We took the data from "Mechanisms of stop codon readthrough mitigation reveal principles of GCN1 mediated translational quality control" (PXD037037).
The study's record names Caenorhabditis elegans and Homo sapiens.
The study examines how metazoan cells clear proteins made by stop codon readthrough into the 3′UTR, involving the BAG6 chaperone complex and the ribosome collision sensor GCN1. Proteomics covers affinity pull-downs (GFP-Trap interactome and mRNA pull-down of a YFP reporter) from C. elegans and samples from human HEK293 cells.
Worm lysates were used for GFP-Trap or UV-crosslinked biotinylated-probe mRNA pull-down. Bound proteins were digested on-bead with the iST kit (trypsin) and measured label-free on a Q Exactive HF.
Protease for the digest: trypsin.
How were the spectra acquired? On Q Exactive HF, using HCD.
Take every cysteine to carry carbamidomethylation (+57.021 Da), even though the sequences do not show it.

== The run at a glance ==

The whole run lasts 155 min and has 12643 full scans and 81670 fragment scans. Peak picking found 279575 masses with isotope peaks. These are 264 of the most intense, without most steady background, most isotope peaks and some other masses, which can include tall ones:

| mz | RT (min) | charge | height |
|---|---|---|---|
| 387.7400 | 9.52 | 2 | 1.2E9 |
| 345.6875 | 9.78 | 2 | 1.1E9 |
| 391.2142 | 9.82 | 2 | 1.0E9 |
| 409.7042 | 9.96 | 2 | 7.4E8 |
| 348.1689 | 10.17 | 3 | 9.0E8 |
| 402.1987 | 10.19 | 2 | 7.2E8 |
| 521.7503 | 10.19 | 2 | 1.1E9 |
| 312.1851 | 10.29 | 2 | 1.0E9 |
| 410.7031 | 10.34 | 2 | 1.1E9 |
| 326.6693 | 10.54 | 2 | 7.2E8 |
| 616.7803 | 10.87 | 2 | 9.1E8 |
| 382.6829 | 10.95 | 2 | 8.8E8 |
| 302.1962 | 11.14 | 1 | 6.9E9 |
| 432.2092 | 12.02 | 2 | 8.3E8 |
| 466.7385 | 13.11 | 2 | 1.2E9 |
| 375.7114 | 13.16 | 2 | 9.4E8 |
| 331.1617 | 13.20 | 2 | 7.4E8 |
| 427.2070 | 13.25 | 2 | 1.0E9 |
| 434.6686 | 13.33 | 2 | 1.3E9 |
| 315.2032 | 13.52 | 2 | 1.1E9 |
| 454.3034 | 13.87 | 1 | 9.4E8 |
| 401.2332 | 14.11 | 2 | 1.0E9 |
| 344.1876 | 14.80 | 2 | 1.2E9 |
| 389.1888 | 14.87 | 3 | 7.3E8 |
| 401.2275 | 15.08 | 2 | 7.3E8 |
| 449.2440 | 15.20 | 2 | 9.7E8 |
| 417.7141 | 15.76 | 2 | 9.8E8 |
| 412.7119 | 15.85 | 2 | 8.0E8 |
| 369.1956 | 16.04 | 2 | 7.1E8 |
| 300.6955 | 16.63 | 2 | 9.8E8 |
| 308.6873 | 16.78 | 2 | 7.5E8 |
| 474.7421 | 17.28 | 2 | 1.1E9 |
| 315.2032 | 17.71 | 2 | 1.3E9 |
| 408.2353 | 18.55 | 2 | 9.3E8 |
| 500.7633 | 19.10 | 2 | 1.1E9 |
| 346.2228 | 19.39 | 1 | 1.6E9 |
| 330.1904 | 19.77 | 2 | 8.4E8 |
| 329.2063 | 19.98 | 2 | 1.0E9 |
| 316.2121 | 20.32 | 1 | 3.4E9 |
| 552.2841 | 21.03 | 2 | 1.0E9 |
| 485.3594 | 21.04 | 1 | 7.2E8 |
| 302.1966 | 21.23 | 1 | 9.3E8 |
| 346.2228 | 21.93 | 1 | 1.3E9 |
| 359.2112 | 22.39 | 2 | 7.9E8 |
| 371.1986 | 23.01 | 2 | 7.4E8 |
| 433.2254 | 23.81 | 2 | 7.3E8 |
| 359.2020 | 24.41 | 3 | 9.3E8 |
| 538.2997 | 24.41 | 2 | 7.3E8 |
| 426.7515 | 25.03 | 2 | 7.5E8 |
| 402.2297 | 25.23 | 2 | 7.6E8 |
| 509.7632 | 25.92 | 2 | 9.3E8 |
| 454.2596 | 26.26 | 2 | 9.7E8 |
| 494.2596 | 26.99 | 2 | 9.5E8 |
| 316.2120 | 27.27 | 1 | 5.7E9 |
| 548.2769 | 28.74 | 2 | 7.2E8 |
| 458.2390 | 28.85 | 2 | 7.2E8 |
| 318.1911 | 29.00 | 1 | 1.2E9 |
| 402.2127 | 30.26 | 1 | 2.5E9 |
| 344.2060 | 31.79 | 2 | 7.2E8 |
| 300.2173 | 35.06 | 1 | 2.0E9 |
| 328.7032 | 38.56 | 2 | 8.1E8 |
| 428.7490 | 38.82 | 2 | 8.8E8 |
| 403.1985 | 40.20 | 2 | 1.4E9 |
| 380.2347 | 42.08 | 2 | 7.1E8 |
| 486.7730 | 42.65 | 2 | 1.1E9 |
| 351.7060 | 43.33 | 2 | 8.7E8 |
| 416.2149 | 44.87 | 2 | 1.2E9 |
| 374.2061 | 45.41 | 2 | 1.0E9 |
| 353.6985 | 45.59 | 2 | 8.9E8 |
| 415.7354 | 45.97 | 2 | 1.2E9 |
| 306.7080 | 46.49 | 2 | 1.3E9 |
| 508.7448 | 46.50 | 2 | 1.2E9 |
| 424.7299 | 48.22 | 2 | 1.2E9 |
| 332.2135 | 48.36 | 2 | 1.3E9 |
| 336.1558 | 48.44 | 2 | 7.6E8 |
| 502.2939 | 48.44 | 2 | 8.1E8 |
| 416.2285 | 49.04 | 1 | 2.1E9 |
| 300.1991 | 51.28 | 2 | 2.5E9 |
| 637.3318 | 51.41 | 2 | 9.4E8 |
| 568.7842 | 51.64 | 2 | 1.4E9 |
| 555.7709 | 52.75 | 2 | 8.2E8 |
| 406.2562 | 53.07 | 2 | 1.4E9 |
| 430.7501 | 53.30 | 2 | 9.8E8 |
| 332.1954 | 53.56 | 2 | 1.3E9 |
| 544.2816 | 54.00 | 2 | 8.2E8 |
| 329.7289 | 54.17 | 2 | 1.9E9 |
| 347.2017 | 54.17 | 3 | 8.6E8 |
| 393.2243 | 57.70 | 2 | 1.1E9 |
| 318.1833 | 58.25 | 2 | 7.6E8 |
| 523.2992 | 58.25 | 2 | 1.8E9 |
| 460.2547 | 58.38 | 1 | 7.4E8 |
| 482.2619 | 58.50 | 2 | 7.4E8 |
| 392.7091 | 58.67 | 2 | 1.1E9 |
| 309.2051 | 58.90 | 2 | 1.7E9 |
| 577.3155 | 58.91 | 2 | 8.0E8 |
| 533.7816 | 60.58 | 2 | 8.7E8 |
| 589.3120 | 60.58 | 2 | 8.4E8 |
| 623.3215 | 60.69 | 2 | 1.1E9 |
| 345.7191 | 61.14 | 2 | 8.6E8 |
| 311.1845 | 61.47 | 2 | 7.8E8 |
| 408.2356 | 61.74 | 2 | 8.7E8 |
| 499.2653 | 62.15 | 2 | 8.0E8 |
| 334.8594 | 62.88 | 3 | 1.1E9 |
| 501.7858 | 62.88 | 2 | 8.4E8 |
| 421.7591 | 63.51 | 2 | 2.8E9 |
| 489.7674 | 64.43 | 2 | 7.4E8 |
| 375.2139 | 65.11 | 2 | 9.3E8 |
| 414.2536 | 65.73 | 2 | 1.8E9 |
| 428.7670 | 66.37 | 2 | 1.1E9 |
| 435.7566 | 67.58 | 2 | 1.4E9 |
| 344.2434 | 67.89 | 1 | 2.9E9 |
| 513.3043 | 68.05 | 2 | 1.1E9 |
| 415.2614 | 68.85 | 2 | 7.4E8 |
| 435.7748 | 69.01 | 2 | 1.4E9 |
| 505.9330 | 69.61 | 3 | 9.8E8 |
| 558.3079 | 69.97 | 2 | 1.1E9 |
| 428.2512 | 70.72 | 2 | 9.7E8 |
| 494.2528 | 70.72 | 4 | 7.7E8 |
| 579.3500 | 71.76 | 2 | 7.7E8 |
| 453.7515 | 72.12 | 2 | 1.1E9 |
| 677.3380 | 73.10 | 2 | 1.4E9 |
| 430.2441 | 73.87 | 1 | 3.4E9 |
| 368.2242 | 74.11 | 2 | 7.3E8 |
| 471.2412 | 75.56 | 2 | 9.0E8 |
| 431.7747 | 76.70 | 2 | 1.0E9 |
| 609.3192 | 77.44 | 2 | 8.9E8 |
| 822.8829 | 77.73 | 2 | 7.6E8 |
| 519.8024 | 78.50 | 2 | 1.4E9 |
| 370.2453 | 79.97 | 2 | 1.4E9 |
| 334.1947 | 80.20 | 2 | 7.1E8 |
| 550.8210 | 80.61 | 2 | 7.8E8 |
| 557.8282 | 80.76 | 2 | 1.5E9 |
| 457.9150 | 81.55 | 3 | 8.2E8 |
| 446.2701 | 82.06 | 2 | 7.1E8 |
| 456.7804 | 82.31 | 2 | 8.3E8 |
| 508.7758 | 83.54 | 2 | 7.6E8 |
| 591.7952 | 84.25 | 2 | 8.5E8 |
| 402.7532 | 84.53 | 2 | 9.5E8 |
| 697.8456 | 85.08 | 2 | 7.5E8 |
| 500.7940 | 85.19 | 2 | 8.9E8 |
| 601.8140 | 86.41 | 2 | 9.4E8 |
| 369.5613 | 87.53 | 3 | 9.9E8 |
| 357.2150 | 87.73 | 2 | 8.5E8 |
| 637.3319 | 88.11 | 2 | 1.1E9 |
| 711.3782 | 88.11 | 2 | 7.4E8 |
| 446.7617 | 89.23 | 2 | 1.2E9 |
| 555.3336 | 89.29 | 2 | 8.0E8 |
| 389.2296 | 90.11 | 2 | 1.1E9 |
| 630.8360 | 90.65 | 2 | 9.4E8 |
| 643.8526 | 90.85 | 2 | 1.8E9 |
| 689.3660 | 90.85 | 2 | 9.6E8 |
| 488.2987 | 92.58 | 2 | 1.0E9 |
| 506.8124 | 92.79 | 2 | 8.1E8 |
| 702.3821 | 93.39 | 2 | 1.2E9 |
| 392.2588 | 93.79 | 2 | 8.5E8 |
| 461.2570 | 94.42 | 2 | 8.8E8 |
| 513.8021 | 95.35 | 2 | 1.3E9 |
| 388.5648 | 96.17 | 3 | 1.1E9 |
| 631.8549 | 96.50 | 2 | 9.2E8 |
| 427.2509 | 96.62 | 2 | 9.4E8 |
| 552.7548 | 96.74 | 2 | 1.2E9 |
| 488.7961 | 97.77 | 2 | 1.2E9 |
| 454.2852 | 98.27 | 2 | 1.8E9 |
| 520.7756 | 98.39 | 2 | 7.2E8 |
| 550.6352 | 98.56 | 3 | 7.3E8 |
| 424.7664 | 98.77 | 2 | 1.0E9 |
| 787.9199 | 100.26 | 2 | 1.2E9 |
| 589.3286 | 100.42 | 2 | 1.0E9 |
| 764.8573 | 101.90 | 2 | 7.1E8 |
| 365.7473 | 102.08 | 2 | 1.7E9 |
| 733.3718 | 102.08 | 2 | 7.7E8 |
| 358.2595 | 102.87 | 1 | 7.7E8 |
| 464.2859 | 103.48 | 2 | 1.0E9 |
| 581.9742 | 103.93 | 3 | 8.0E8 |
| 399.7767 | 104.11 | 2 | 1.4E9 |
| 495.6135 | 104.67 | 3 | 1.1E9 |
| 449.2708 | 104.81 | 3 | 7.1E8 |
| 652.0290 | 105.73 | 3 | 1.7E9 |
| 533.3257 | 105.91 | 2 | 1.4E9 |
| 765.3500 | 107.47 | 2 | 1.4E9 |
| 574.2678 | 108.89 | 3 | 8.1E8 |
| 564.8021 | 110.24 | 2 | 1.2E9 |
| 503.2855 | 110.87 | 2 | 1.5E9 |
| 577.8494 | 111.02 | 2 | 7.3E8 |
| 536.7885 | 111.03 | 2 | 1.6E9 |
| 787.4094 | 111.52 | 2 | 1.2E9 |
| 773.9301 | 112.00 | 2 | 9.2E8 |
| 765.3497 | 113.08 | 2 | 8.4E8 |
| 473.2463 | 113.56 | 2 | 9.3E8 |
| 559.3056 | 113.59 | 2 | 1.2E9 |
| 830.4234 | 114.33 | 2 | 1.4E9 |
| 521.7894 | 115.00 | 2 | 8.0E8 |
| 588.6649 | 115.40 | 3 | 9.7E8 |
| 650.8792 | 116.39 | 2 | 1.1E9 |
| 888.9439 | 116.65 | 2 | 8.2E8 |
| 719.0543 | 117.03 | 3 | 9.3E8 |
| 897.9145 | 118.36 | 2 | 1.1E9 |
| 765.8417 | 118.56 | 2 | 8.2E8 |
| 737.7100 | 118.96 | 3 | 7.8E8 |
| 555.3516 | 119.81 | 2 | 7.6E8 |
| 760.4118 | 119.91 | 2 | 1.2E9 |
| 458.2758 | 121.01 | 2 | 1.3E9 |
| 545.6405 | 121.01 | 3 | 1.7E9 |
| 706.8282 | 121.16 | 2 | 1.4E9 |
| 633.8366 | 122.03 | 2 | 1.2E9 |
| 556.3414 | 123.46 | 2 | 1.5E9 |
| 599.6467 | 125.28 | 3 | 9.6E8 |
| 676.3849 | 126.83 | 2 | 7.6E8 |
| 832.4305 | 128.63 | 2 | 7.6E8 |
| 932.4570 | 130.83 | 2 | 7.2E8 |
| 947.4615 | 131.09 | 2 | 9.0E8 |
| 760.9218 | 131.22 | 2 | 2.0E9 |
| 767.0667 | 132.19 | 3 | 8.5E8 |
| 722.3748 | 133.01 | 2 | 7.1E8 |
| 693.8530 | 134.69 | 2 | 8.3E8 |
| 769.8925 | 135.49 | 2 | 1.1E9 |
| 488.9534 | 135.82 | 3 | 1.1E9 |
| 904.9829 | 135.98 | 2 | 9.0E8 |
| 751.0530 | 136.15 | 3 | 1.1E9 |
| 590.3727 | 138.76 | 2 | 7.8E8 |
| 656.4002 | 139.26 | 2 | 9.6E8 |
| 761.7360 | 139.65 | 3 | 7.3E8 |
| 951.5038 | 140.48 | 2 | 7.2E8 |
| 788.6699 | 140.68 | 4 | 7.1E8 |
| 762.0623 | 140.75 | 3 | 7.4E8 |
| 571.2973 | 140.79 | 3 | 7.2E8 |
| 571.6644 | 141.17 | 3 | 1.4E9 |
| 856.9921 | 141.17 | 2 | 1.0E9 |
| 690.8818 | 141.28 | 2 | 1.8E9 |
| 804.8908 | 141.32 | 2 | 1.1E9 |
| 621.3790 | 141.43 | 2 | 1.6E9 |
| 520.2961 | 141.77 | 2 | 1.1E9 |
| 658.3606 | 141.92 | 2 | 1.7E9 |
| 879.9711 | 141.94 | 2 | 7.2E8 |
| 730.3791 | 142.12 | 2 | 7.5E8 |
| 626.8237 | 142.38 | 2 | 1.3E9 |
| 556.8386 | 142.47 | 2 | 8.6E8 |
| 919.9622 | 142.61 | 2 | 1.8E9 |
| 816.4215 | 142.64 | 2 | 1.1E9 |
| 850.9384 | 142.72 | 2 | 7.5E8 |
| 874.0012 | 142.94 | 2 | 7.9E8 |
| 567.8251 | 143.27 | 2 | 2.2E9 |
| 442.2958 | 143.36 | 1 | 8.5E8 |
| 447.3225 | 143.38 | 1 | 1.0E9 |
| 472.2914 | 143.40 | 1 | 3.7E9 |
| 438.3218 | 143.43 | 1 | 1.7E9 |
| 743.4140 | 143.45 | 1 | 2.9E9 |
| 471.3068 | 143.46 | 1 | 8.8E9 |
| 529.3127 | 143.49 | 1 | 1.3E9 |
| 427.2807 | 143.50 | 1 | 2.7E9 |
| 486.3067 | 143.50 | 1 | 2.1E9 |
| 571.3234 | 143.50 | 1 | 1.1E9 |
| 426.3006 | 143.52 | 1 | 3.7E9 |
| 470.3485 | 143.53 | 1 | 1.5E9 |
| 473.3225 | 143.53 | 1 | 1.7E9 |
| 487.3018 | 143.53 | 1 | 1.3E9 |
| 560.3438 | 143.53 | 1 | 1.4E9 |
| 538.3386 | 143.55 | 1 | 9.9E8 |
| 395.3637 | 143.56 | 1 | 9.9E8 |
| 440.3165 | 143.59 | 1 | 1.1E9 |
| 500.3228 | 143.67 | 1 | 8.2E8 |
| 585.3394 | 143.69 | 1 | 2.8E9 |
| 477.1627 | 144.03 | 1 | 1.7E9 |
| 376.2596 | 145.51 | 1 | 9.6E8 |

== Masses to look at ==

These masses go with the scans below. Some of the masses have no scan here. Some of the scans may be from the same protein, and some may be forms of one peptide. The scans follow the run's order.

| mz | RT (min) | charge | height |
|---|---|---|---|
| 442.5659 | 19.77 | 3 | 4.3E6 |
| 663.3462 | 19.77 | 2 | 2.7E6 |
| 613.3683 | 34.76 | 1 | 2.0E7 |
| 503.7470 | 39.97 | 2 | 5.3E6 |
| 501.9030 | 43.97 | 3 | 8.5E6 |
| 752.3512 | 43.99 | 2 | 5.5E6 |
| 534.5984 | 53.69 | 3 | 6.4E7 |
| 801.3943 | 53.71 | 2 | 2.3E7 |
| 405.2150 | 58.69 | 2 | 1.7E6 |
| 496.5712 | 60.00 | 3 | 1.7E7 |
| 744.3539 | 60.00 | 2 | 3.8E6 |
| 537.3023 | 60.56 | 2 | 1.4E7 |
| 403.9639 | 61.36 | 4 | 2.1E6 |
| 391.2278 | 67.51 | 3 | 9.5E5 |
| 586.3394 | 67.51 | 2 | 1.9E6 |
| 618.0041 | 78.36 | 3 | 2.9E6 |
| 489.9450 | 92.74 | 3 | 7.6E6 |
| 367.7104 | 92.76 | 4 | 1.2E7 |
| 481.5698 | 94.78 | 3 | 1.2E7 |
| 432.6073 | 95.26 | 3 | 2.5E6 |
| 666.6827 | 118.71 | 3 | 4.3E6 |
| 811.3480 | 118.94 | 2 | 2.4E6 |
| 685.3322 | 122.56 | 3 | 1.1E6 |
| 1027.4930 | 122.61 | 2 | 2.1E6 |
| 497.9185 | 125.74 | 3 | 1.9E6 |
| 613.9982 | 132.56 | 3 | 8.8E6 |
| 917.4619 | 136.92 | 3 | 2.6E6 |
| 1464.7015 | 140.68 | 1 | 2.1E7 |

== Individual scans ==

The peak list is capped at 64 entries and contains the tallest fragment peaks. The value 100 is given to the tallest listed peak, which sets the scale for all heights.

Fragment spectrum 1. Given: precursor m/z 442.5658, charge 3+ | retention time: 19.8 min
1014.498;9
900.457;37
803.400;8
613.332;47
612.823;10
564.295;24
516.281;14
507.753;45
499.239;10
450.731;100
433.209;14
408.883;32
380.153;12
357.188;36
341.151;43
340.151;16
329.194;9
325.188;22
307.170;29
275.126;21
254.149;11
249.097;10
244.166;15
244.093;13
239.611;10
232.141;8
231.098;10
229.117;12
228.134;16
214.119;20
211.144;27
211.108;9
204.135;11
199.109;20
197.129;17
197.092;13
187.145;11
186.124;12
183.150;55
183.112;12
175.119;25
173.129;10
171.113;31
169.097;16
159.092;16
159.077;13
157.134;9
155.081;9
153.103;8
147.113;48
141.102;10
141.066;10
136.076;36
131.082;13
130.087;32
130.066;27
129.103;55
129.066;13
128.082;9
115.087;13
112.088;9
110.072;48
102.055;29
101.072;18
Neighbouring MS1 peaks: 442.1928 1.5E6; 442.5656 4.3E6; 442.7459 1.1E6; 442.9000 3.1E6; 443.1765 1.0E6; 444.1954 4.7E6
Matched peaks:
147.11 y1
803.40 y6
900.46 y7
450.73 y7^2+
1014.50 y8
507.75 y8^2+
564.30 y9^2+
612.82 y10^2+
408.88 y10^3+
199.11 b2
129.10 y1-H2O
130.09 y1-NH3
499.24 y8-NH3^2+
171.11 a2
325.19 internal PLN
101.07 immonium Q
102.06 immonium E
112.09 immonium R-NH3
Matches:
* TPLNPQERNEK (99%)
Protein: MICOS complex subunit MIC60-2 (immt-2, Q9XXN2)

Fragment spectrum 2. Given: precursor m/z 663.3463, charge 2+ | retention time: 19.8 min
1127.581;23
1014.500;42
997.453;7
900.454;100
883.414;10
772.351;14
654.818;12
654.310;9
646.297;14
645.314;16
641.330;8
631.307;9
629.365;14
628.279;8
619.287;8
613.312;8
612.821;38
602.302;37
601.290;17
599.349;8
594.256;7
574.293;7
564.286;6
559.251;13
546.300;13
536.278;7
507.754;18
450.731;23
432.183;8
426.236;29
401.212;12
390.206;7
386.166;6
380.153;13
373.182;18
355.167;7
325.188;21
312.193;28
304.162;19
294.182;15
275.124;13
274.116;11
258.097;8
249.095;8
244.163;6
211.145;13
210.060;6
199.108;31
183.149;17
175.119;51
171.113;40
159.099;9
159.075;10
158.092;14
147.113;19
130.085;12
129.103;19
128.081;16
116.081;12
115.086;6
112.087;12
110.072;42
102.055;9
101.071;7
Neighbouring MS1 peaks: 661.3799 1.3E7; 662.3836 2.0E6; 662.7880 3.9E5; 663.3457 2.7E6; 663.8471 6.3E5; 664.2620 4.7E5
Same neutral mass as scan 1, in a different charge state and at about the same time. The peaks in common include that scan's b2, y1, y7, y7^2+, y8, y8^2+ and y10^2+.
Matched peaks:
147.11 y1
546.30 y4
900.45 y7
450.73 y7^2+
1014.50 y8
507.75 y8^2+
1127.58 y9
612.82 y10^2+
199.11 b2
312.19 b3
426.24 b4
129.10 y1-H2O
130.09 y1-NH3
294.18 b3-H2O
171.11 a2
183.15 internal PL-CO
211.15 internal PL
325.19 internal PLN
101.07 immonium Q
102.06 immonium E
112.09 immonium R-NH3
Matches:
* TPLNPQERNEK (99%)
Protein: MICOS complex subunit MIC60-2 (immt-2, Q9XXN2)

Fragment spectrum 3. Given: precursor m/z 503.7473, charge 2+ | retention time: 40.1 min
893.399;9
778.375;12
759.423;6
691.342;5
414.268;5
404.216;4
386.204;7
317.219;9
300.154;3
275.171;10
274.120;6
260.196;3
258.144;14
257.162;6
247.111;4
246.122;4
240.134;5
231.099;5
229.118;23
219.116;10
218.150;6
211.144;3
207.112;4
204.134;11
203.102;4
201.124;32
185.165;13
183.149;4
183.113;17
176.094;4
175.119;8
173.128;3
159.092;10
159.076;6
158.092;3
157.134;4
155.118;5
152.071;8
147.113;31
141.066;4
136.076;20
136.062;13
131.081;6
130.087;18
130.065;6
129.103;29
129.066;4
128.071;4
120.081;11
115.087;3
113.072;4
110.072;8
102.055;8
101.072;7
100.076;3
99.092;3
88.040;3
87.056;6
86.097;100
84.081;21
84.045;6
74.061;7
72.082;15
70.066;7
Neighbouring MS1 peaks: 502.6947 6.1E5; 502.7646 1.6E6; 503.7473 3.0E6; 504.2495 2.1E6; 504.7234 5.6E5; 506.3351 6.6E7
Matched peaks:
147.11 y1
275.17 y2
404.22 y3
691.34 y5
778.38 y6
893.40 y7
229.12 b2
129.10 y1-H2O
130.09 y1-NH3
257.16 y2-H2O
258.14 y2-NH3
386.20 y3-H2O
201.12 a2
203.10 internal TE-CO
231.10 internal TE
246.12 internal SW-CO
274.12 internal SW
74.06 immonium T
84.05 immonium E-H2O
84.08 immonium K-NH3
86.10 immonium L/I
88.04 immonium D
101.07 immonium Q
102.06 immonium E
159.09 immonium W
Matches:
* LDSWTEQK (99%)
Protein: Prion-like (glutamine/asparagine-rich) domain bearing protein pqn-59 (pqn-59, O61708)

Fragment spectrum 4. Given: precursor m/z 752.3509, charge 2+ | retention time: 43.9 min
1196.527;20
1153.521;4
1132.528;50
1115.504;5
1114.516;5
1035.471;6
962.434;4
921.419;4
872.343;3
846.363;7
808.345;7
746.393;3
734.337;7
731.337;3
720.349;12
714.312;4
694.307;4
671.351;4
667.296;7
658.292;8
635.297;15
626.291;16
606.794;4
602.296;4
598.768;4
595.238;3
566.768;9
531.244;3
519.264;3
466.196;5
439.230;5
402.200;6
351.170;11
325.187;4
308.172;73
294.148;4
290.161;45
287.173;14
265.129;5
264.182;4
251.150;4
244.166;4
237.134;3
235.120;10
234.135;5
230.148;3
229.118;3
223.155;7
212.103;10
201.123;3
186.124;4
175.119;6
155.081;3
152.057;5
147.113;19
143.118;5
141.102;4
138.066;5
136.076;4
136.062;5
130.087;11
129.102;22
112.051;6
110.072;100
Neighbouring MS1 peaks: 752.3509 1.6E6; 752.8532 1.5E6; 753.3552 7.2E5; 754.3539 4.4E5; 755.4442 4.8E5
Matched peaks:
147.11 y1
294.15 y2
351.17 y3
466.20 y4
595.24 y5
872.34 y7
1196.53 y10
598.77 y10^2+
667.30 y11^2+
308.17 b3
519.26 b5
746.39 b7
1153.52 b10
129.10 y1-H2O
130.09 y1-NH3
230.15 y2-CH4SO
287.17 y3-CH4SO
402.20 y4-CH4SO
531.24 y5-CH4SO
694.31 y6-CH4SO
808.35 y7-CH4SO
1035.47 y9-CH4SO
1132.53 y10-CH4SO
566.77 y10-CH4SO^2+
635.30 y11-CH4SO^2+
658.29 y11-H2O^2+
290.16 b3-H2O
143.12 a2
720.35 parent-CH4SO^2+
212.10 internal PN
235.12 internal HP
237.13 internal VH
325.19 internal PNL
439.23 internal PNLN
602.30 internal PNLNY
731.34 internal PNLNYE
110.07 immonium H
136.08 immonium Y
Matches:
* AVHPNLNYEDGM(+15.99)K (99%)
Protein: MICOS complex subunit MIC60-2 (immt-2, Q9XXN2)

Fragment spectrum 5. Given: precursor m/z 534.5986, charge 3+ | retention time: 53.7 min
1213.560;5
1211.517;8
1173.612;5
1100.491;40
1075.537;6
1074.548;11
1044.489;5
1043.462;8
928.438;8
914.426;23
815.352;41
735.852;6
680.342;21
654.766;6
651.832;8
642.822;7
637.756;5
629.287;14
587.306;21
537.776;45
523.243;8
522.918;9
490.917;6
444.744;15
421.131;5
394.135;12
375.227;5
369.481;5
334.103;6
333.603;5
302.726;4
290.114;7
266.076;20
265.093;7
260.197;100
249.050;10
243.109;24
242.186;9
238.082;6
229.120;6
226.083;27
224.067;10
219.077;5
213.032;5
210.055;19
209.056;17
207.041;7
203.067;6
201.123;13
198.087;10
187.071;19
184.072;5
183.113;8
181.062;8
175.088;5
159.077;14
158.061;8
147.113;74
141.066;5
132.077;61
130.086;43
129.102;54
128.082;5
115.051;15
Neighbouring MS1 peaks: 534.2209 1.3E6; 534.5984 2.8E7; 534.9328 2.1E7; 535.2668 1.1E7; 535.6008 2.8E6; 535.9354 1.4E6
Matched peaks:
147.11 y1
260.20 y2
375.23 y3
444.74 y7^2+
1074.55 y9
537.78 y9^2+
1173.61 y10
587.31 y10^2+
651.83 y11^2+
680.34 y12^2+
243.11 b2
129.10 y1-H2O
130.09 y1-NH3
242.19 y2-H2O
642.82 y11-H2O^2+
735.85 y13-NH3^2+
226.08 b2-NH3
159.08 internal GE-CO
187.07 internal GE
201.12 internal EV-CO
229.12 internal EV
Matches:
* NQGEVGEIREDDLK (99%)
Protein: EF-hand domain-containing protein (cal-5, Q18136)

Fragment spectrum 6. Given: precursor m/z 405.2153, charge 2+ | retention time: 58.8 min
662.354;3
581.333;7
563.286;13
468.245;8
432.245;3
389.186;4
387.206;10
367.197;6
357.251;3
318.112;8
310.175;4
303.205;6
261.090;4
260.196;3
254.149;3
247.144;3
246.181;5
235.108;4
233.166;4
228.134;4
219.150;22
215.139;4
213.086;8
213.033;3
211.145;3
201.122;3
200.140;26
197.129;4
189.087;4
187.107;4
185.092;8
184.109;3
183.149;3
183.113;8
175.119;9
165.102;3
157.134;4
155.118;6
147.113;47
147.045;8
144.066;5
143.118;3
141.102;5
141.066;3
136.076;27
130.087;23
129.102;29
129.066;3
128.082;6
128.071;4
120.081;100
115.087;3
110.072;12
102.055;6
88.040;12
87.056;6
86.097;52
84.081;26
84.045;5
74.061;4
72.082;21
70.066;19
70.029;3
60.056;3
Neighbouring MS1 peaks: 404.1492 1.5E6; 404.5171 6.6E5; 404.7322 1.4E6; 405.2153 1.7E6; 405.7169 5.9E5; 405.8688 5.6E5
Matched peaks:
147.11 y1
246.18 y2
303.21 y3
432.25 y4
563.29 y5
662.35 y6
247.14 b2
129.10 y1-H2O
130.09 y1-NH3
219.15 a2
318.11 internal MEG
72.08 immonium V
84.05 immonium E-H2O
84.08 immonium K-NH3
102.06 immonium E
120.08 immonium F
Matches:
* FVMEGVK (99%)
Protein: Sec1 family domain-containing protein 1 (sly-1, Q20364)

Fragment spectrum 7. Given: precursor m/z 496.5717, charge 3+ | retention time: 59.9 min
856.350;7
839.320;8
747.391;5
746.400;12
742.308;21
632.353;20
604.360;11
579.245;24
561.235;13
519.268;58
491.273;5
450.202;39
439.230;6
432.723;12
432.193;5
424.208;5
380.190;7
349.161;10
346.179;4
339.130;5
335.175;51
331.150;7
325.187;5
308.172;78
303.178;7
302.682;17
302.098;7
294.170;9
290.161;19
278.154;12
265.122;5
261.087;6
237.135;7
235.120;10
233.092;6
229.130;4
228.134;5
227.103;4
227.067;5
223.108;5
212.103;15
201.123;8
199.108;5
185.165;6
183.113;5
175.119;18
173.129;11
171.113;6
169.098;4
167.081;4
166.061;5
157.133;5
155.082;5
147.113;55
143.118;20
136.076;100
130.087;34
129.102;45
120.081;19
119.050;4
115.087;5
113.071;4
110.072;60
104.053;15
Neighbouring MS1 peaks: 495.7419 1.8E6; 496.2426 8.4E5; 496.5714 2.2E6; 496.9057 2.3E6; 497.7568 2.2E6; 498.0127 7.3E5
Relative to scan 4, the neutral mass is about 15.99 Da lighter. Recurring here: scan 4's b3, b5, b7 and y1. Shifted by that mass: scan 4's y2 to 278.15, y3 to 335.18, y4 to 450.20, y5 to 579.25, y7 to 856.35.
Matched peaks:
147.11 y1
278.15 y2
335.18 y3
450.20 y4
579.25 y5
742.31 y6
856.35 y7
171.11 b2
308.17 b3
519.27 b5
632.35 b6
746.40 b7
129.10 y1-H2O
130.09 y1-NH3
432.19 y4-H2O
561.24 y5-H2O
839.32 y7-NH3
290.16 b3-H2O
143.12 a2
491.27 a5
604.36 a6
212.10 internal PN
228.13 internal NL
235.12 internal HP
237.14 internal VH
302.10 internal EDG
325.19 internal PNL
349.16 internal HPN
439.23 internal PNLN
104.05 immonium M
110.07 immonium H
136.08 immonium Y
Matches:
* AVHPNLNYEDGMK (99%)
Protein: MICOS complex subunit MIC60-2 (immt-2, Q9XXN2)

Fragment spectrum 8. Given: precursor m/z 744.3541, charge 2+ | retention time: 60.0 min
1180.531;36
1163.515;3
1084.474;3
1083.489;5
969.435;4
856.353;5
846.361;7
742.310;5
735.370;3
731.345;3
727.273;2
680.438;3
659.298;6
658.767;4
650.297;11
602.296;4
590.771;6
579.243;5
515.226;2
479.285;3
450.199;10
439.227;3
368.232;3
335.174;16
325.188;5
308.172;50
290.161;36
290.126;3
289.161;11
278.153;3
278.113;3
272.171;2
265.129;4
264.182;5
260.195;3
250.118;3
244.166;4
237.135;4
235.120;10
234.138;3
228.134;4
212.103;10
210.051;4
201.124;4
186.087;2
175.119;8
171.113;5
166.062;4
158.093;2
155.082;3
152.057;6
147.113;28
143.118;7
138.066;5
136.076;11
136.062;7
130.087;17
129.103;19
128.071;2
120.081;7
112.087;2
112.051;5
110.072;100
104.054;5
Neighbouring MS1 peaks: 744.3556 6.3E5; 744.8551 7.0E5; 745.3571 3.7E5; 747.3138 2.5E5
The same neutral mass as scan 7, at another charge and at about the same time. Recurring here: scan 7's b3, y1, y2, y3, y4, y5, y6 and y7.
Matched peaks:
147.11 y1
278.15 y2
335.17 y3
450.20 y4
579.24 y5
742.31 y6
856.35 y7
969.44 y8
1083.49 y9
1180.53 y10
590.77 y10^2+
659.30 y11^2+
171.11 b2
308.17 b3
129.10 y1-H2O
130.09 y1-NH3
1163.52 y10-NH3
650.30 y11-H2O^2+
290.16 b3-H2O
143.12 a2
212.10 internal PN
228.13 internal NL
235.12 internal HP
237.14 internal VH
250.12 internal NY-CO
278.11 internal NY
325.19 internal PNL
439.23 internal PNLN
602.30 internal PNLNY
104.05 immonium M
110.07 immonium H
136.08 immonium Y
Matches:
* AVHPNLNYEDGMK (99%)
Protein: MICOS complex subunit MIC60-2 (immt-2, Q9XXN2)

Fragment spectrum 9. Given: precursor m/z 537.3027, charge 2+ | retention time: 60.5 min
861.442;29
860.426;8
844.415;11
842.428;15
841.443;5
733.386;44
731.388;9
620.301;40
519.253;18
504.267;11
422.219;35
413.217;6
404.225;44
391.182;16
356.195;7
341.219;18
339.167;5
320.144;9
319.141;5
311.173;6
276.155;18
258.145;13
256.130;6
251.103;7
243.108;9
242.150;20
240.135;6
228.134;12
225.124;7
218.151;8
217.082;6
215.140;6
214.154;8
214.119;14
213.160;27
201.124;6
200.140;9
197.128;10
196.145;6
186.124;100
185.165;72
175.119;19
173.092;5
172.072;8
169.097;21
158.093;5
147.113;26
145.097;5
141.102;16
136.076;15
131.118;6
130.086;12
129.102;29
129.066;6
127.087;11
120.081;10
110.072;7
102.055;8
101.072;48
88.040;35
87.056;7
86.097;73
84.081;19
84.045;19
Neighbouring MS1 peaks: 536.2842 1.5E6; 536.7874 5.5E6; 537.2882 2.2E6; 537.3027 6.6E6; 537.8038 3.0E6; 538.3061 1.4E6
Matched peaks:
175.12 y1
404.23 y4
519.25 y5
620.30 y6
733.39 y7
861.44 y8
213.16 b2
341.22 b3
158.09 y1-NH3
844.42 y8-NH3
422.22 y8-H2O^2+
185.17 a2
84.05 immonium Q-NH3
86.10 immonium L/I
88.04 immonium D
101.07 immonium Q
Matches:
* VLQLTDGATR (99%)
Protein: MICOS complex subunit MIC60-2 (immt-2, Q9XXN2)

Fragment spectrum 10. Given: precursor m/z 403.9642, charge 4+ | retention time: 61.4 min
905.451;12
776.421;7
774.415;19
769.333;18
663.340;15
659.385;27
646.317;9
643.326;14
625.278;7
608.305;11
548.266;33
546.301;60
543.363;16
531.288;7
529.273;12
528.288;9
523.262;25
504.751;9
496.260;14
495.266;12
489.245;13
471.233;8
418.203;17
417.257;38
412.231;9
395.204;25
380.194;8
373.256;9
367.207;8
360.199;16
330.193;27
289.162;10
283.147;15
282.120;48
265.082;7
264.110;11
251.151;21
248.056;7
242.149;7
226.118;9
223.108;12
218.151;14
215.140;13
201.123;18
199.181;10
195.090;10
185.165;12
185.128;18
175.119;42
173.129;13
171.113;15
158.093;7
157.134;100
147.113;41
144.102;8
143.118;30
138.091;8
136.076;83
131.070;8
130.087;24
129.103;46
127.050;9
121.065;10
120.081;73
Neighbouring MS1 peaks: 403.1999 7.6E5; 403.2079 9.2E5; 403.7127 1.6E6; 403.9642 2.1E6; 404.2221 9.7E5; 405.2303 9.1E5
Matched peaks:
147.11 y1
417.26 y3
546.30 y4
659.39 y5
330.19 y5^2+
774.42 y6
905.45 y7
185.13 b2
489.25 b13^3+
129.10 y1-H2O
130.09 y1-NH3
528.29 y4-H2O
529.27 y4-NH3
157.13 a2
264.11 internal SGH-H2O
282.12 internal SGH
395.20 internal LSGH
Matches:
* ALSGHLQMDIENRK at M+1 (99%)
Protein: MICOS complex subunit MIC60-2 (immt-2, Q9XXN2)

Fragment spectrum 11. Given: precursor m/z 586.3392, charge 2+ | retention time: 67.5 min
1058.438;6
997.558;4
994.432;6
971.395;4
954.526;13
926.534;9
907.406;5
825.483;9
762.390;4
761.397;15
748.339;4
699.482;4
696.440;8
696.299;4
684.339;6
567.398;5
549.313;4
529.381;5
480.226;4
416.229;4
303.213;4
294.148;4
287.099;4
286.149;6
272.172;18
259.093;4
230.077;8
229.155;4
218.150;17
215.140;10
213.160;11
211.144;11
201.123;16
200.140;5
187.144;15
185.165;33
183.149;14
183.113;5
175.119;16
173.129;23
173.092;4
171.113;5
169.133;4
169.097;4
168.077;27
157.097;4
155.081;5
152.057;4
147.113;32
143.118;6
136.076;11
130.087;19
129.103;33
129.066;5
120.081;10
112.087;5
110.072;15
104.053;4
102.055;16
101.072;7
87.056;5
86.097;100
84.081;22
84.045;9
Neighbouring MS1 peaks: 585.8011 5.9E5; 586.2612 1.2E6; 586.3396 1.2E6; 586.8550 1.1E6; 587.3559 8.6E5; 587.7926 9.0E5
Matched peaks:
147.11 y1
218.15 y2
416.23 y7^2+
567.40 b5
696.44 b6
825.48 b7
954.53 b8
129.10 y1-H2O
130.09 y1-NH3
200.14 y2-H2O
201.12 y2-NH3
997.56 y9-H2O
926.53 a8
84.05 immonium E-H2O
84.08 immonium K-NH3
86.10 immonium L/I
102.06 immonium E
112.09 immonium R-NH3
Matches:
* RLALLEEEAK (99%)
Protein: ABC transporter domain-containing protein (abcf-1, Q19554)

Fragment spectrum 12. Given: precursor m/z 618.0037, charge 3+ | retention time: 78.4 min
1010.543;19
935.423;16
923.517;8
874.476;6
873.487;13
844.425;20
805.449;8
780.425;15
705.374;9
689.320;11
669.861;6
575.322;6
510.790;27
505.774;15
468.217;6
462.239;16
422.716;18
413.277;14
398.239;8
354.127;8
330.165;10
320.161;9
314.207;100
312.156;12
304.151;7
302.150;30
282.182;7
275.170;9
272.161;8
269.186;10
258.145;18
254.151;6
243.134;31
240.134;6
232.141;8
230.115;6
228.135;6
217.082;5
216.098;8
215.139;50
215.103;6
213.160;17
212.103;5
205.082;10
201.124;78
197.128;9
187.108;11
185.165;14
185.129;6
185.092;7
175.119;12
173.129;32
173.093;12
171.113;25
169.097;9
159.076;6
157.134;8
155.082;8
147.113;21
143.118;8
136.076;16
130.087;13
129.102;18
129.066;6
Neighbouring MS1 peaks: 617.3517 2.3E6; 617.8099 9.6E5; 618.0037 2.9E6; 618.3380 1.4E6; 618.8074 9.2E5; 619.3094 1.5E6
Matched peaks:
147.11 y1
275.17 y2
873.49 y9
1010.54 y10
505.77 y10^2+
669.86 y14^2+
705.37 y15^2+
805.45 y17^2+
243.13 b2
330.17 b3
129.10 y1-H2O
130.09 y1-NH3
258.15 y2-NH3
312.16 b3-H2O
780.43 b17-H2O^2+
844.43 b18-H2O^2+
215.14 a2
212.10 internal ASA-H2O
228.14 internal GAV
230.12 internal ASA
254.15 internal SLA-H2O
272.16 internal SLA
Matches:
* LESLASAAVHGGAVSQVQK (90%)
Protein: Sec1 family domain-containing protein 1 (sly-1, Q20364)

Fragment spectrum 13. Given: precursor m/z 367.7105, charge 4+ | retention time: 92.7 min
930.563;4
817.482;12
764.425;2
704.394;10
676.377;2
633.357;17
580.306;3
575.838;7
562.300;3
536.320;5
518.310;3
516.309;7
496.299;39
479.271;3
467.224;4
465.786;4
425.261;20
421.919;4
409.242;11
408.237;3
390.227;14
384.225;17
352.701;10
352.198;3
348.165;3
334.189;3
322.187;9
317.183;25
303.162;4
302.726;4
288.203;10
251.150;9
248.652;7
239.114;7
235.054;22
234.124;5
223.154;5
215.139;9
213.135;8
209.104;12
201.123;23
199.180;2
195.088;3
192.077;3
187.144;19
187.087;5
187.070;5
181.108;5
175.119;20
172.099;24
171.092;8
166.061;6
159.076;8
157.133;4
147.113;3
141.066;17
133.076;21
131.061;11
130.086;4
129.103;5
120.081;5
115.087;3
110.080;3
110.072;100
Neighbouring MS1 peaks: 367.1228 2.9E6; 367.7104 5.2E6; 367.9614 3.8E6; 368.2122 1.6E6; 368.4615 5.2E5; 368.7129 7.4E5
Matched peaks:
175.12 y1
288.20 y2
425.26 y3
213.14 y3^2+
496.30 y4
248.65 y4^2+
633.36 y5
317.18 y5^2+
704.39 y6
352.70 y6^2+
817.48 y7
409.24 y7^2+
930.56 y8
465.79 y8^2+
516.31 y9^2+
390.23 y10^3+
187.07 b2
764.43 b7
408.24 y3-NH3
479.27 y4-NH3
575.84 y10-H2O^2+
159.08 a2
181.11 internal AH-CO
187.14 internal TI-CO
209.10 internal AH
215.14 internal TI
223.15 internal LH-CO
239.11 internal HT
251.15 internal LH
322.19 internal LAH
334.19 internal LHT-H2O
352.20 internal LHT
467.22 internal DLHT
110.07 immonium H
Matches:
* ADLHTILAHAHLR (99%)
Protein: MICOS complex subunit MIC60-2 (immt-2, Q9XXN2)

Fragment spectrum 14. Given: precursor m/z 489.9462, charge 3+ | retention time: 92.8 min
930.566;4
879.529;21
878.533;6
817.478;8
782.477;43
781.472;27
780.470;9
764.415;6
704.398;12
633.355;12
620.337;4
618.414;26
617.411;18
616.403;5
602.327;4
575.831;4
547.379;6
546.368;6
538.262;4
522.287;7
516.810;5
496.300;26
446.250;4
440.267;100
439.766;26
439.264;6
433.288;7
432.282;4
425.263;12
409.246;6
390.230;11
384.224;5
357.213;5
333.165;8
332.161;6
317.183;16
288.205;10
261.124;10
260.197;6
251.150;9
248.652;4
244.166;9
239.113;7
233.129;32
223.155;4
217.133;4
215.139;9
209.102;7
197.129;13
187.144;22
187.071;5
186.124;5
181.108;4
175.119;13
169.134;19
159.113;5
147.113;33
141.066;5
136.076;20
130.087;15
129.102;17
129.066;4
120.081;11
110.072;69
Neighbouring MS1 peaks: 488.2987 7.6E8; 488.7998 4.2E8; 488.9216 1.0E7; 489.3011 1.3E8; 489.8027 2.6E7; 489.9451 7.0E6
The same neutral mass as scan 13, in a different charge state and at about the same time. The peaks in common include that scan's y4^2+, y5, y5^2+, y6, y7, y7^2+, y8 and y10^3+.
Matched peaks:
175.12 y1
288.21 y2
425.26 y3
496.30 y4
248.65 y4^2+
633.36 y5
317.18 y5^2+
704.40 y6
817.48 y7
409.25 y7^2+
930.57 y8
390.23 y10^3+
187.07 b2
538.26 b5
522.29 b10^2+
575.83 y10-H2O^2+
110.07 immonium H
Matches:
* ADLHTILAHAHLR (99%)
Protein: MICOS complex subunit MIC60-2 (immt-2, Q9XXN2)

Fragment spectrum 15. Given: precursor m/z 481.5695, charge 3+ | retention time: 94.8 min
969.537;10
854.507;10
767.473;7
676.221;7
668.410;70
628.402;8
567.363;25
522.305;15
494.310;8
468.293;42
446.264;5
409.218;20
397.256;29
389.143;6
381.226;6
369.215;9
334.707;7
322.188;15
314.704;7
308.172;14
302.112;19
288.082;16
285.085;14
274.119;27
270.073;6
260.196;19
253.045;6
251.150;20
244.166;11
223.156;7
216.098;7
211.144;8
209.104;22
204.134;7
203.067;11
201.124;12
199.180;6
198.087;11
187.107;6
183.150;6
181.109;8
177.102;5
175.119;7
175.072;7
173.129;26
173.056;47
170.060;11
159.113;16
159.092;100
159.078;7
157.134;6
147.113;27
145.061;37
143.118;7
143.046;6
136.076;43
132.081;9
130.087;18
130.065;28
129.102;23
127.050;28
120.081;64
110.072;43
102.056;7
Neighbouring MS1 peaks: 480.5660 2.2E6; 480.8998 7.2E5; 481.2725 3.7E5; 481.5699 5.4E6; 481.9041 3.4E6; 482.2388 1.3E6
Matched peaks:
147.11 y1
260.20 y2
397.26 y3
468.29 y4
567.36 y5
668.41 y6
334.71 y6^2+
767.47 y7
854.51 y8
969.54 y9
173.06 b2
288.08 b3
676.22 b6
129.10 y1-H2O
130.09 y1-NH3
270.07 b3-H2O
145.06 a2
159.11 internal SV-CO
173.13 internal VT-CO
175.07 internal DS-CO
181.11 internal AH-CO
187.11 internal SV
201.12 internal VT
203.07 internal DS
209.10 internal AH
223.16 internal HL-CO
251.15 internal HL
274.12 internal DW-CO
302.11 internal DW
308.17 internal VAH
322.19 internal AHL
389.14 internal WDS
409.22 internal TVAH
110.07 immonium H
159.09 immonium W
Matches:
* DGDWDSVTVAHLK (99%)
Protein: MICOS complex subunit MIC60-2 (immt-2, Q9XXN2)

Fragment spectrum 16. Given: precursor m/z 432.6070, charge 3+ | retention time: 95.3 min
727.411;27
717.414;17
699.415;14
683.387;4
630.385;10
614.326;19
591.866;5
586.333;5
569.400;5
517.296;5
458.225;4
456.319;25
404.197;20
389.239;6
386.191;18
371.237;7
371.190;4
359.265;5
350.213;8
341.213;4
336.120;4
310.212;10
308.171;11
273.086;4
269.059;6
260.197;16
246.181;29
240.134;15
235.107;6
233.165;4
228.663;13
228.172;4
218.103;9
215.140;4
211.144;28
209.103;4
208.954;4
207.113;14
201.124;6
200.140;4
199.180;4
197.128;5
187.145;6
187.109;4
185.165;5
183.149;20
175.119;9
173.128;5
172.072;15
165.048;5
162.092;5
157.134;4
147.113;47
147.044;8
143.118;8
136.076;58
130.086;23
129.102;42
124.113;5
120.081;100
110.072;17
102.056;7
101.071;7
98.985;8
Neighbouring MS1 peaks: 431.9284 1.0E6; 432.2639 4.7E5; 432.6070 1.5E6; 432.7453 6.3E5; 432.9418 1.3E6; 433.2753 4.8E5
Matched peaks:
147.11 y1
246.18 y2
359.27 y3
456.32 y4
228.66 y4^2+
569.40 y5
591.87 y10^2+
614.33 b5
727.41 b6
129.10 y1-H2O
130.09 y1-NH3
228.17 y2-H2O
200.14 a2
586.33 a5
699.42 a6
310.21 internal PIV
102.06 immonium E
Matches:
* INRETLLPIVK (99%)
Protein: UTP--glucose-1-phosphate uridylyltransferase (rml-1, Q9XUS5)

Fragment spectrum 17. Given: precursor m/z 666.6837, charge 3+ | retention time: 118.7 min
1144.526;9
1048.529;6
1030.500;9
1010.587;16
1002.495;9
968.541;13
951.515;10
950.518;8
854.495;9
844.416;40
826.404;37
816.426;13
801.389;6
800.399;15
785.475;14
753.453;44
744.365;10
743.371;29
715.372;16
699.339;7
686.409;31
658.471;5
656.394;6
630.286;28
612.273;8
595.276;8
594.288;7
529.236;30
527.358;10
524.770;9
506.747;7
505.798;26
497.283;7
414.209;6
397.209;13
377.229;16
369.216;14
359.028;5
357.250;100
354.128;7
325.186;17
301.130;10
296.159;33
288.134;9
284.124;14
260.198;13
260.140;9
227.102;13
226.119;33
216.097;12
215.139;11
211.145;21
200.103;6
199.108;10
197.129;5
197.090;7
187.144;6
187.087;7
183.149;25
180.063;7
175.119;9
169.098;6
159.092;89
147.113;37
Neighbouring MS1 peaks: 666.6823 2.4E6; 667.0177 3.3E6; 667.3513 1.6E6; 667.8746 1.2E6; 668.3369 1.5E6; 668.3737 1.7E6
Matched peaks:
147.11 y1
260.20 y2
357.25 y3
527.36 y5
656.39 y6
753.45 y7
377.23 y7^2+
854.50 y8
968.54 y9
414.21 b4
529.24 b5
630.29 b6
743.37 b7
844.42 b8
1030.50 b9
1144.53 b10
950.52 y9-H2O
951.52 y9-NH3
612.27 b6-H2O
826.40 b8-H2O
506.75 b9-H2O^2+
715.37 a7
816.43 a8
1002.50 a9
183.15 internal IP-CO
187.14 internal TL-CO
197.13 internal TL-H2O
199.11 internal TP
211.15 internal IP
215.14 internal TL
216.10 internal NT
227.10 internal PE
260.14 internal TW-CO
284.12 internal PEG
288.13 internal TW
301.13 internal WN
397.21 internal PEGI
159.09 immonium W
Matches:
* GREADTLTWNTPEGIPIK (99%)
Protein: Probable methylmalonyl-CoA mutase, mitochondrial (mmcm-1, Q23381)

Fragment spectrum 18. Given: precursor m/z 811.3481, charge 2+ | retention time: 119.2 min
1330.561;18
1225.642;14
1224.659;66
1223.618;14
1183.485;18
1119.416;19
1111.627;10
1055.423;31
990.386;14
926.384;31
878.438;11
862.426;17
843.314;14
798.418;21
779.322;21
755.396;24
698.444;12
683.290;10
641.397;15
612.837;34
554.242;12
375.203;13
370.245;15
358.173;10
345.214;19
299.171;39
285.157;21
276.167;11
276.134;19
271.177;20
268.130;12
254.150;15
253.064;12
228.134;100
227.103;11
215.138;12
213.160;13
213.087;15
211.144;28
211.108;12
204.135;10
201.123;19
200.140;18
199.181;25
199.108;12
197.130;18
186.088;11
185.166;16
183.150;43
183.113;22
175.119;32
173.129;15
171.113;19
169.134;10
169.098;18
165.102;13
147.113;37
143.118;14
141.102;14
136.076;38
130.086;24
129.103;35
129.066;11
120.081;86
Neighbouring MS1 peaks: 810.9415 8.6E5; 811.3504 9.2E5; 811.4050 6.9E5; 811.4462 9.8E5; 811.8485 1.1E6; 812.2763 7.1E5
Matched peaks:
175.12 y1
276.17 y2
554.24 y4
683.29 y5
843.31 y6
990.39 y7
228.13 b2
375.20 b3
779.32 y6-CH4SO
926.38 y7-CH4SO
1055.42 y8-CH4SO
1183.49 y9-CH4SO
1330.56 y10-CH4SO
211.11 b2-NH3
358.17 b3-NH3
200.14 a2
120.08 immonium F
Matches:
* INFQEFCEMM(+15.99)TR (55%)
* INFQEFCEM(+15.99)MTR (45%)
The site of the modification is ambiguous.
Protein: EF-hand domain-containing protein (cal-5, Q18136)

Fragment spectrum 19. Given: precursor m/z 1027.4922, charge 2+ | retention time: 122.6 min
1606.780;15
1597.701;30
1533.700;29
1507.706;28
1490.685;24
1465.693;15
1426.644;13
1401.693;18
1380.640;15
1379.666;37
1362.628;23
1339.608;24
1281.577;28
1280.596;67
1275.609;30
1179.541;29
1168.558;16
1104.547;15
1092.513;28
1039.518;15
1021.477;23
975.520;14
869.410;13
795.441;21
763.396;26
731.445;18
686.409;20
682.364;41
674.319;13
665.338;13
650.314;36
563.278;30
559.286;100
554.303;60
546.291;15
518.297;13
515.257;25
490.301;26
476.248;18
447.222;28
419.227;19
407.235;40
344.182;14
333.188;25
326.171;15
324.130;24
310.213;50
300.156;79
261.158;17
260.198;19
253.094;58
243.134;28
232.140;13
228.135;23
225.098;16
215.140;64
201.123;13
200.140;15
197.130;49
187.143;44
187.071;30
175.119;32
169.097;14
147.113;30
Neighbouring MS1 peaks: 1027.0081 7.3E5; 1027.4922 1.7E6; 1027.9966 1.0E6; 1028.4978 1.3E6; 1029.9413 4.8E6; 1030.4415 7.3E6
Matched peaks:
147.11 y1
260.20 y2
407.24 y3
554.30 y4
682.36 y5
795.44 y6
1039.52 y8
1168.56 y9
1339.61 y11
1426.64 y12
1597.70 y14
215.14 b2
490.30 y4-CH4SO
665.34 y5-NH3
731.45 y6-CH4SO
975.52 y8-CH4SO
197.13 b2-H2O
310.21 b3-H2O
869.41 b9-NH3
187.14 a2
326.17 internal TLE-H2O
344.18 internal TLE
Matches:
* LTLEGNSGNEEDIQFM(+15.99)IK (99%)
Protein: Prion-like (glutamine/asparagine-rich) domain bearing protein pqn-59 (pqn-59, O61708)
Likely also present: GELFVQVTSAEELSSSNQK/2 at m/z 1027.02, with b2 187.07, b3 300.16, b4 447.22, y4 476.25, b5 546.29, y5 563.28, y6 650.31, y7 763.40, y9 1021.48, y10 1092.51, y12 1280.60, y13 1379.67

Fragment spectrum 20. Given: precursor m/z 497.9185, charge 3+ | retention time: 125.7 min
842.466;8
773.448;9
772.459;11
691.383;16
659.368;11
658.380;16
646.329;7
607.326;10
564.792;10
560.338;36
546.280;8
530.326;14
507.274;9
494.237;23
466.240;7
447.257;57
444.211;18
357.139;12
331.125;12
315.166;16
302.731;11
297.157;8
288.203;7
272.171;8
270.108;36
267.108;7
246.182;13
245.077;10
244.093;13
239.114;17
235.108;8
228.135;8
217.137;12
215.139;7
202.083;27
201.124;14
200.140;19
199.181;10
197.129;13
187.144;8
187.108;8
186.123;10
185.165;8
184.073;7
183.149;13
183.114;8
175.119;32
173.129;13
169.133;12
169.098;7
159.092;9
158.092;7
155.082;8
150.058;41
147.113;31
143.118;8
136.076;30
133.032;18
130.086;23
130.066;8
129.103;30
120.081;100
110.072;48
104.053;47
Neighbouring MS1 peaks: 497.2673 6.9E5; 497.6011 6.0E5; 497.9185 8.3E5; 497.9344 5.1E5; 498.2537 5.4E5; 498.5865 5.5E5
Matched peaks:
147.11 y1
246.18 y2
447.26 y4
560.34 y5
691.38 y6
201.12 b2
315.17 b3
444.21 b4
129.10 y1-H2O
130.09 y1-NH3
183.11 b2-H2O
297.16 b3-H2O
173.13 a2
331.13 internal SNE
104.05 immonium M
Matches:
* LSNELDEMISNVK (99%)
Protein: MICOS complex subunit MIC60-2 (immt-2, Q9XXN2)

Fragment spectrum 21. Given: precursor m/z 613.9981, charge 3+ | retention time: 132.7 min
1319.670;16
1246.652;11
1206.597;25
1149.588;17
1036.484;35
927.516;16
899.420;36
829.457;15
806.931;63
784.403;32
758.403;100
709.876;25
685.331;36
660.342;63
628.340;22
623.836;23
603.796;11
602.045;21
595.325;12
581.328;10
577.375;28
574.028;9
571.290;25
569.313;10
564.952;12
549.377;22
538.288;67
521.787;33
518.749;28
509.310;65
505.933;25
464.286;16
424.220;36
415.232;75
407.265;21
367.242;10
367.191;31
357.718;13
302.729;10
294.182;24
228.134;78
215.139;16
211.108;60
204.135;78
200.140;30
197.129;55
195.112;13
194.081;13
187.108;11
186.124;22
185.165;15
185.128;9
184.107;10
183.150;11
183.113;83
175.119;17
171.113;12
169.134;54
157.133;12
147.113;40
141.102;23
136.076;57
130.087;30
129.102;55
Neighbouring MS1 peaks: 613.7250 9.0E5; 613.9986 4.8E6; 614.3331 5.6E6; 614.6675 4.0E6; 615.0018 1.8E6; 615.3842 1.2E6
Matched peaks:
147.11 y1
204.14 y2
424.22 y4
571.29 y5
685.33 y6
784.40 y7
899.42 y8
1036.48 y9
518.75 y9^2+
1206.60 y11
603.80 y11^2+
1319.67 y12
660.34 y12^2+
709.88 y13^2+
758.40 y14^2+
806.93 y15^2+
538.29 y15^3+
228.13 b2
129.10 y1-H2O
130.09 y1-NH3
186.12 y2-H2O
187.11 y2-NH3
211.11 b2-NH3
200.14 a2
169.13 internal PV-CO
171.11 internal LG
195.11 internal PP
197.13 internal PV
294.18 internal PPV
407.27 internal PPVL
464.29 internal PPVLG
577.38 internal PPVLGL
136.08 immonium Y
Matches:
* LNPPVLGLHDVNFGYGK (99%)
Protein: ABC transporter domain-containing protein (abcf-1, Q19554)

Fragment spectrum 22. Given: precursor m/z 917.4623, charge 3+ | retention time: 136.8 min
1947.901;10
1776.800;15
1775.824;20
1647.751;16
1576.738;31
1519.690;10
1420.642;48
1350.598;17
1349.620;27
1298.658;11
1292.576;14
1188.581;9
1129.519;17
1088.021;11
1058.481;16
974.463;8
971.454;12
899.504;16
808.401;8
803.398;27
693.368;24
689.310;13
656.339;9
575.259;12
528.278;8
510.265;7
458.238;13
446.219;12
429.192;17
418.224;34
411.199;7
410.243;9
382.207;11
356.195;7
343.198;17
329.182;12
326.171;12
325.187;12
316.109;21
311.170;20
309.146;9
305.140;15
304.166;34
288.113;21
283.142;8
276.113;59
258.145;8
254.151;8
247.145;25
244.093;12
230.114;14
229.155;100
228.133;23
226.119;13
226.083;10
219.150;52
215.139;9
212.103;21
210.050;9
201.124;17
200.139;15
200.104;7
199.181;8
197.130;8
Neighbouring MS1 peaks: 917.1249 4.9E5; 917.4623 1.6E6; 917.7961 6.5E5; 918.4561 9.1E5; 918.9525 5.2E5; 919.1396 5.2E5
Matched peaks:
693.37 y5
808.40 y6
971.45 y7
1058.48 y8
1129.52 y9
1292.58 y10
1349.62 y11
1420.64 y12
1519.69 y13
1576.74 y14
1647.75 y15
1775.82 y17
1947.90 y19
974.46 y19^2+
1088.02 y22^2+
247.15 b2
304.17 b3
458.24 b5-H2O
219.15 a2
200.10 internal AGA
212.10 internal GAT-H2O
228.13 internal VGA
230.11 internal GAT
258.15 internal TVG
329.18 internal VGAT
343.20 internal AVTA
Matches:
* FVGATVGAVTAGAAGVAGYASYDNEFRK at M+1 (99%)
Protein: MICOS complex subunit MIC60-2 (immt-2, Q9XXN2)

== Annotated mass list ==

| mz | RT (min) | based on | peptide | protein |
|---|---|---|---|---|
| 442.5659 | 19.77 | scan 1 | TPLNPQERNEK | immt-2 |
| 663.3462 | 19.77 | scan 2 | TPLNPQERNEK | immt-2 |
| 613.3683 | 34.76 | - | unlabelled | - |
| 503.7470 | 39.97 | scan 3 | LDSWTEQK | pqn-59 |
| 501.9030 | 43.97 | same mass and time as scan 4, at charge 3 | AVHPNLNYEDGM(+15.99)K | immt-2 |
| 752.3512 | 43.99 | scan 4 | AVHPNLNYEDGM(+15.99)K | immt-2 |
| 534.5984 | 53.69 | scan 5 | NQGEVGEIREDDLK | cal-5 |
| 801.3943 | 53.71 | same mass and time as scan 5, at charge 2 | NQGEVGEIREDDLK | cal-5 |
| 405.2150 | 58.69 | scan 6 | FVMEGVK | sly-1 |
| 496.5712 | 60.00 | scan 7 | AVHPNLNYEDGMK | immt-2 |
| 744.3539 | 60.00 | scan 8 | AVHPNLNYEDGMK | immt-2 |
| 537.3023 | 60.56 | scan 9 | VLQLTDGATR | immt-2 |
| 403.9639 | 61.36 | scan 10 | ALSGHLQMDIENRK at M+1 | immt-2 |
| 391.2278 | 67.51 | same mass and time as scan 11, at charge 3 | RLALLEEEAK | abcf-1 |
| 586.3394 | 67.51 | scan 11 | RLALLEEEAK | abcf-1 |
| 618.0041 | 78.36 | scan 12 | LESLASAAVHGGAVSQVQK | sly-1 |
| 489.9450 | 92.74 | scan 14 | ADLHTILAHAHLR | immt-2 |
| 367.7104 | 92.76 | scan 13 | ADLHTILAHAHLR | immt-2 |
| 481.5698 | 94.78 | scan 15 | DGDWDSVTVAHLK | immt-2 |
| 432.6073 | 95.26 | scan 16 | INRETLLPIVK | rml-1 |
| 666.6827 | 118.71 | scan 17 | GREADTLTWNTPEGIPIK | mmcm-1 |
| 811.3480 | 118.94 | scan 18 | INFQEFCEMM(+15.99)TR (site uncertain) | cal-5 |
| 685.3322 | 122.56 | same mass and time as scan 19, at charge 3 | LTLEGNSGNEEDIQFM(+15.99)IK | pqn-59 |
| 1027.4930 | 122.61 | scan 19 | LTLEGNSGNEEDIQFM(+15.99)IK | pqn-59 |
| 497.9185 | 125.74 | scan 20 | LSNELDEMISNVK | immt-2 |
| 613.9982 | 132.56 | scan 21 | LNPPVLGLHDVNFGYGK | abcf-1 |
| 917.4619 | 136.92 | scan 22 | FVGATVGAVTAGAAGVAGYASYDNEFRK at M+1 | immt-2 |
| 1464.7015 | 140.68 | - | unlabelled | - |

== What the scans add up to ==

- Scans 1, 2, 4, 7, 8, 9, 10, 13, 14, 15, 20 and 22: 8 peptides of MICOS complex subunit MIC60-2 (immt-2, Q9XXN2). These scans cover residues 26-53, 137-147, 193-205, 256-268, 297-309, 313-325, 445-458 and 609-618 of its 654 residues.
- Scans 3 and 19: 2 peptides of Prion-like (glutamine/asparagine-rich) domain bearing protein pqn-59 (pqn-59, O61708). These scans cover residues 19-36 and 74-81 of its 712 residues.
- Scans 5 and 18: 2 peptides of EF-hand domain-containing protein (cal-5, Q18136). These scans cover residues 11-24 and 143-154 of its 156 residues.
- Scans 6 and 12: 2 peptides of Sec1 family domain-containing protein 1 (sly-1, Q20364). These scans cover residues 120-138 and 521-527 of its 675 residues.
- Scans 11 and 21: 2 peptides of ABC transporter domain-containing protein (abcf-1, Q19554). These scans cover residues 163-172 and 400-416 of its 622 residues.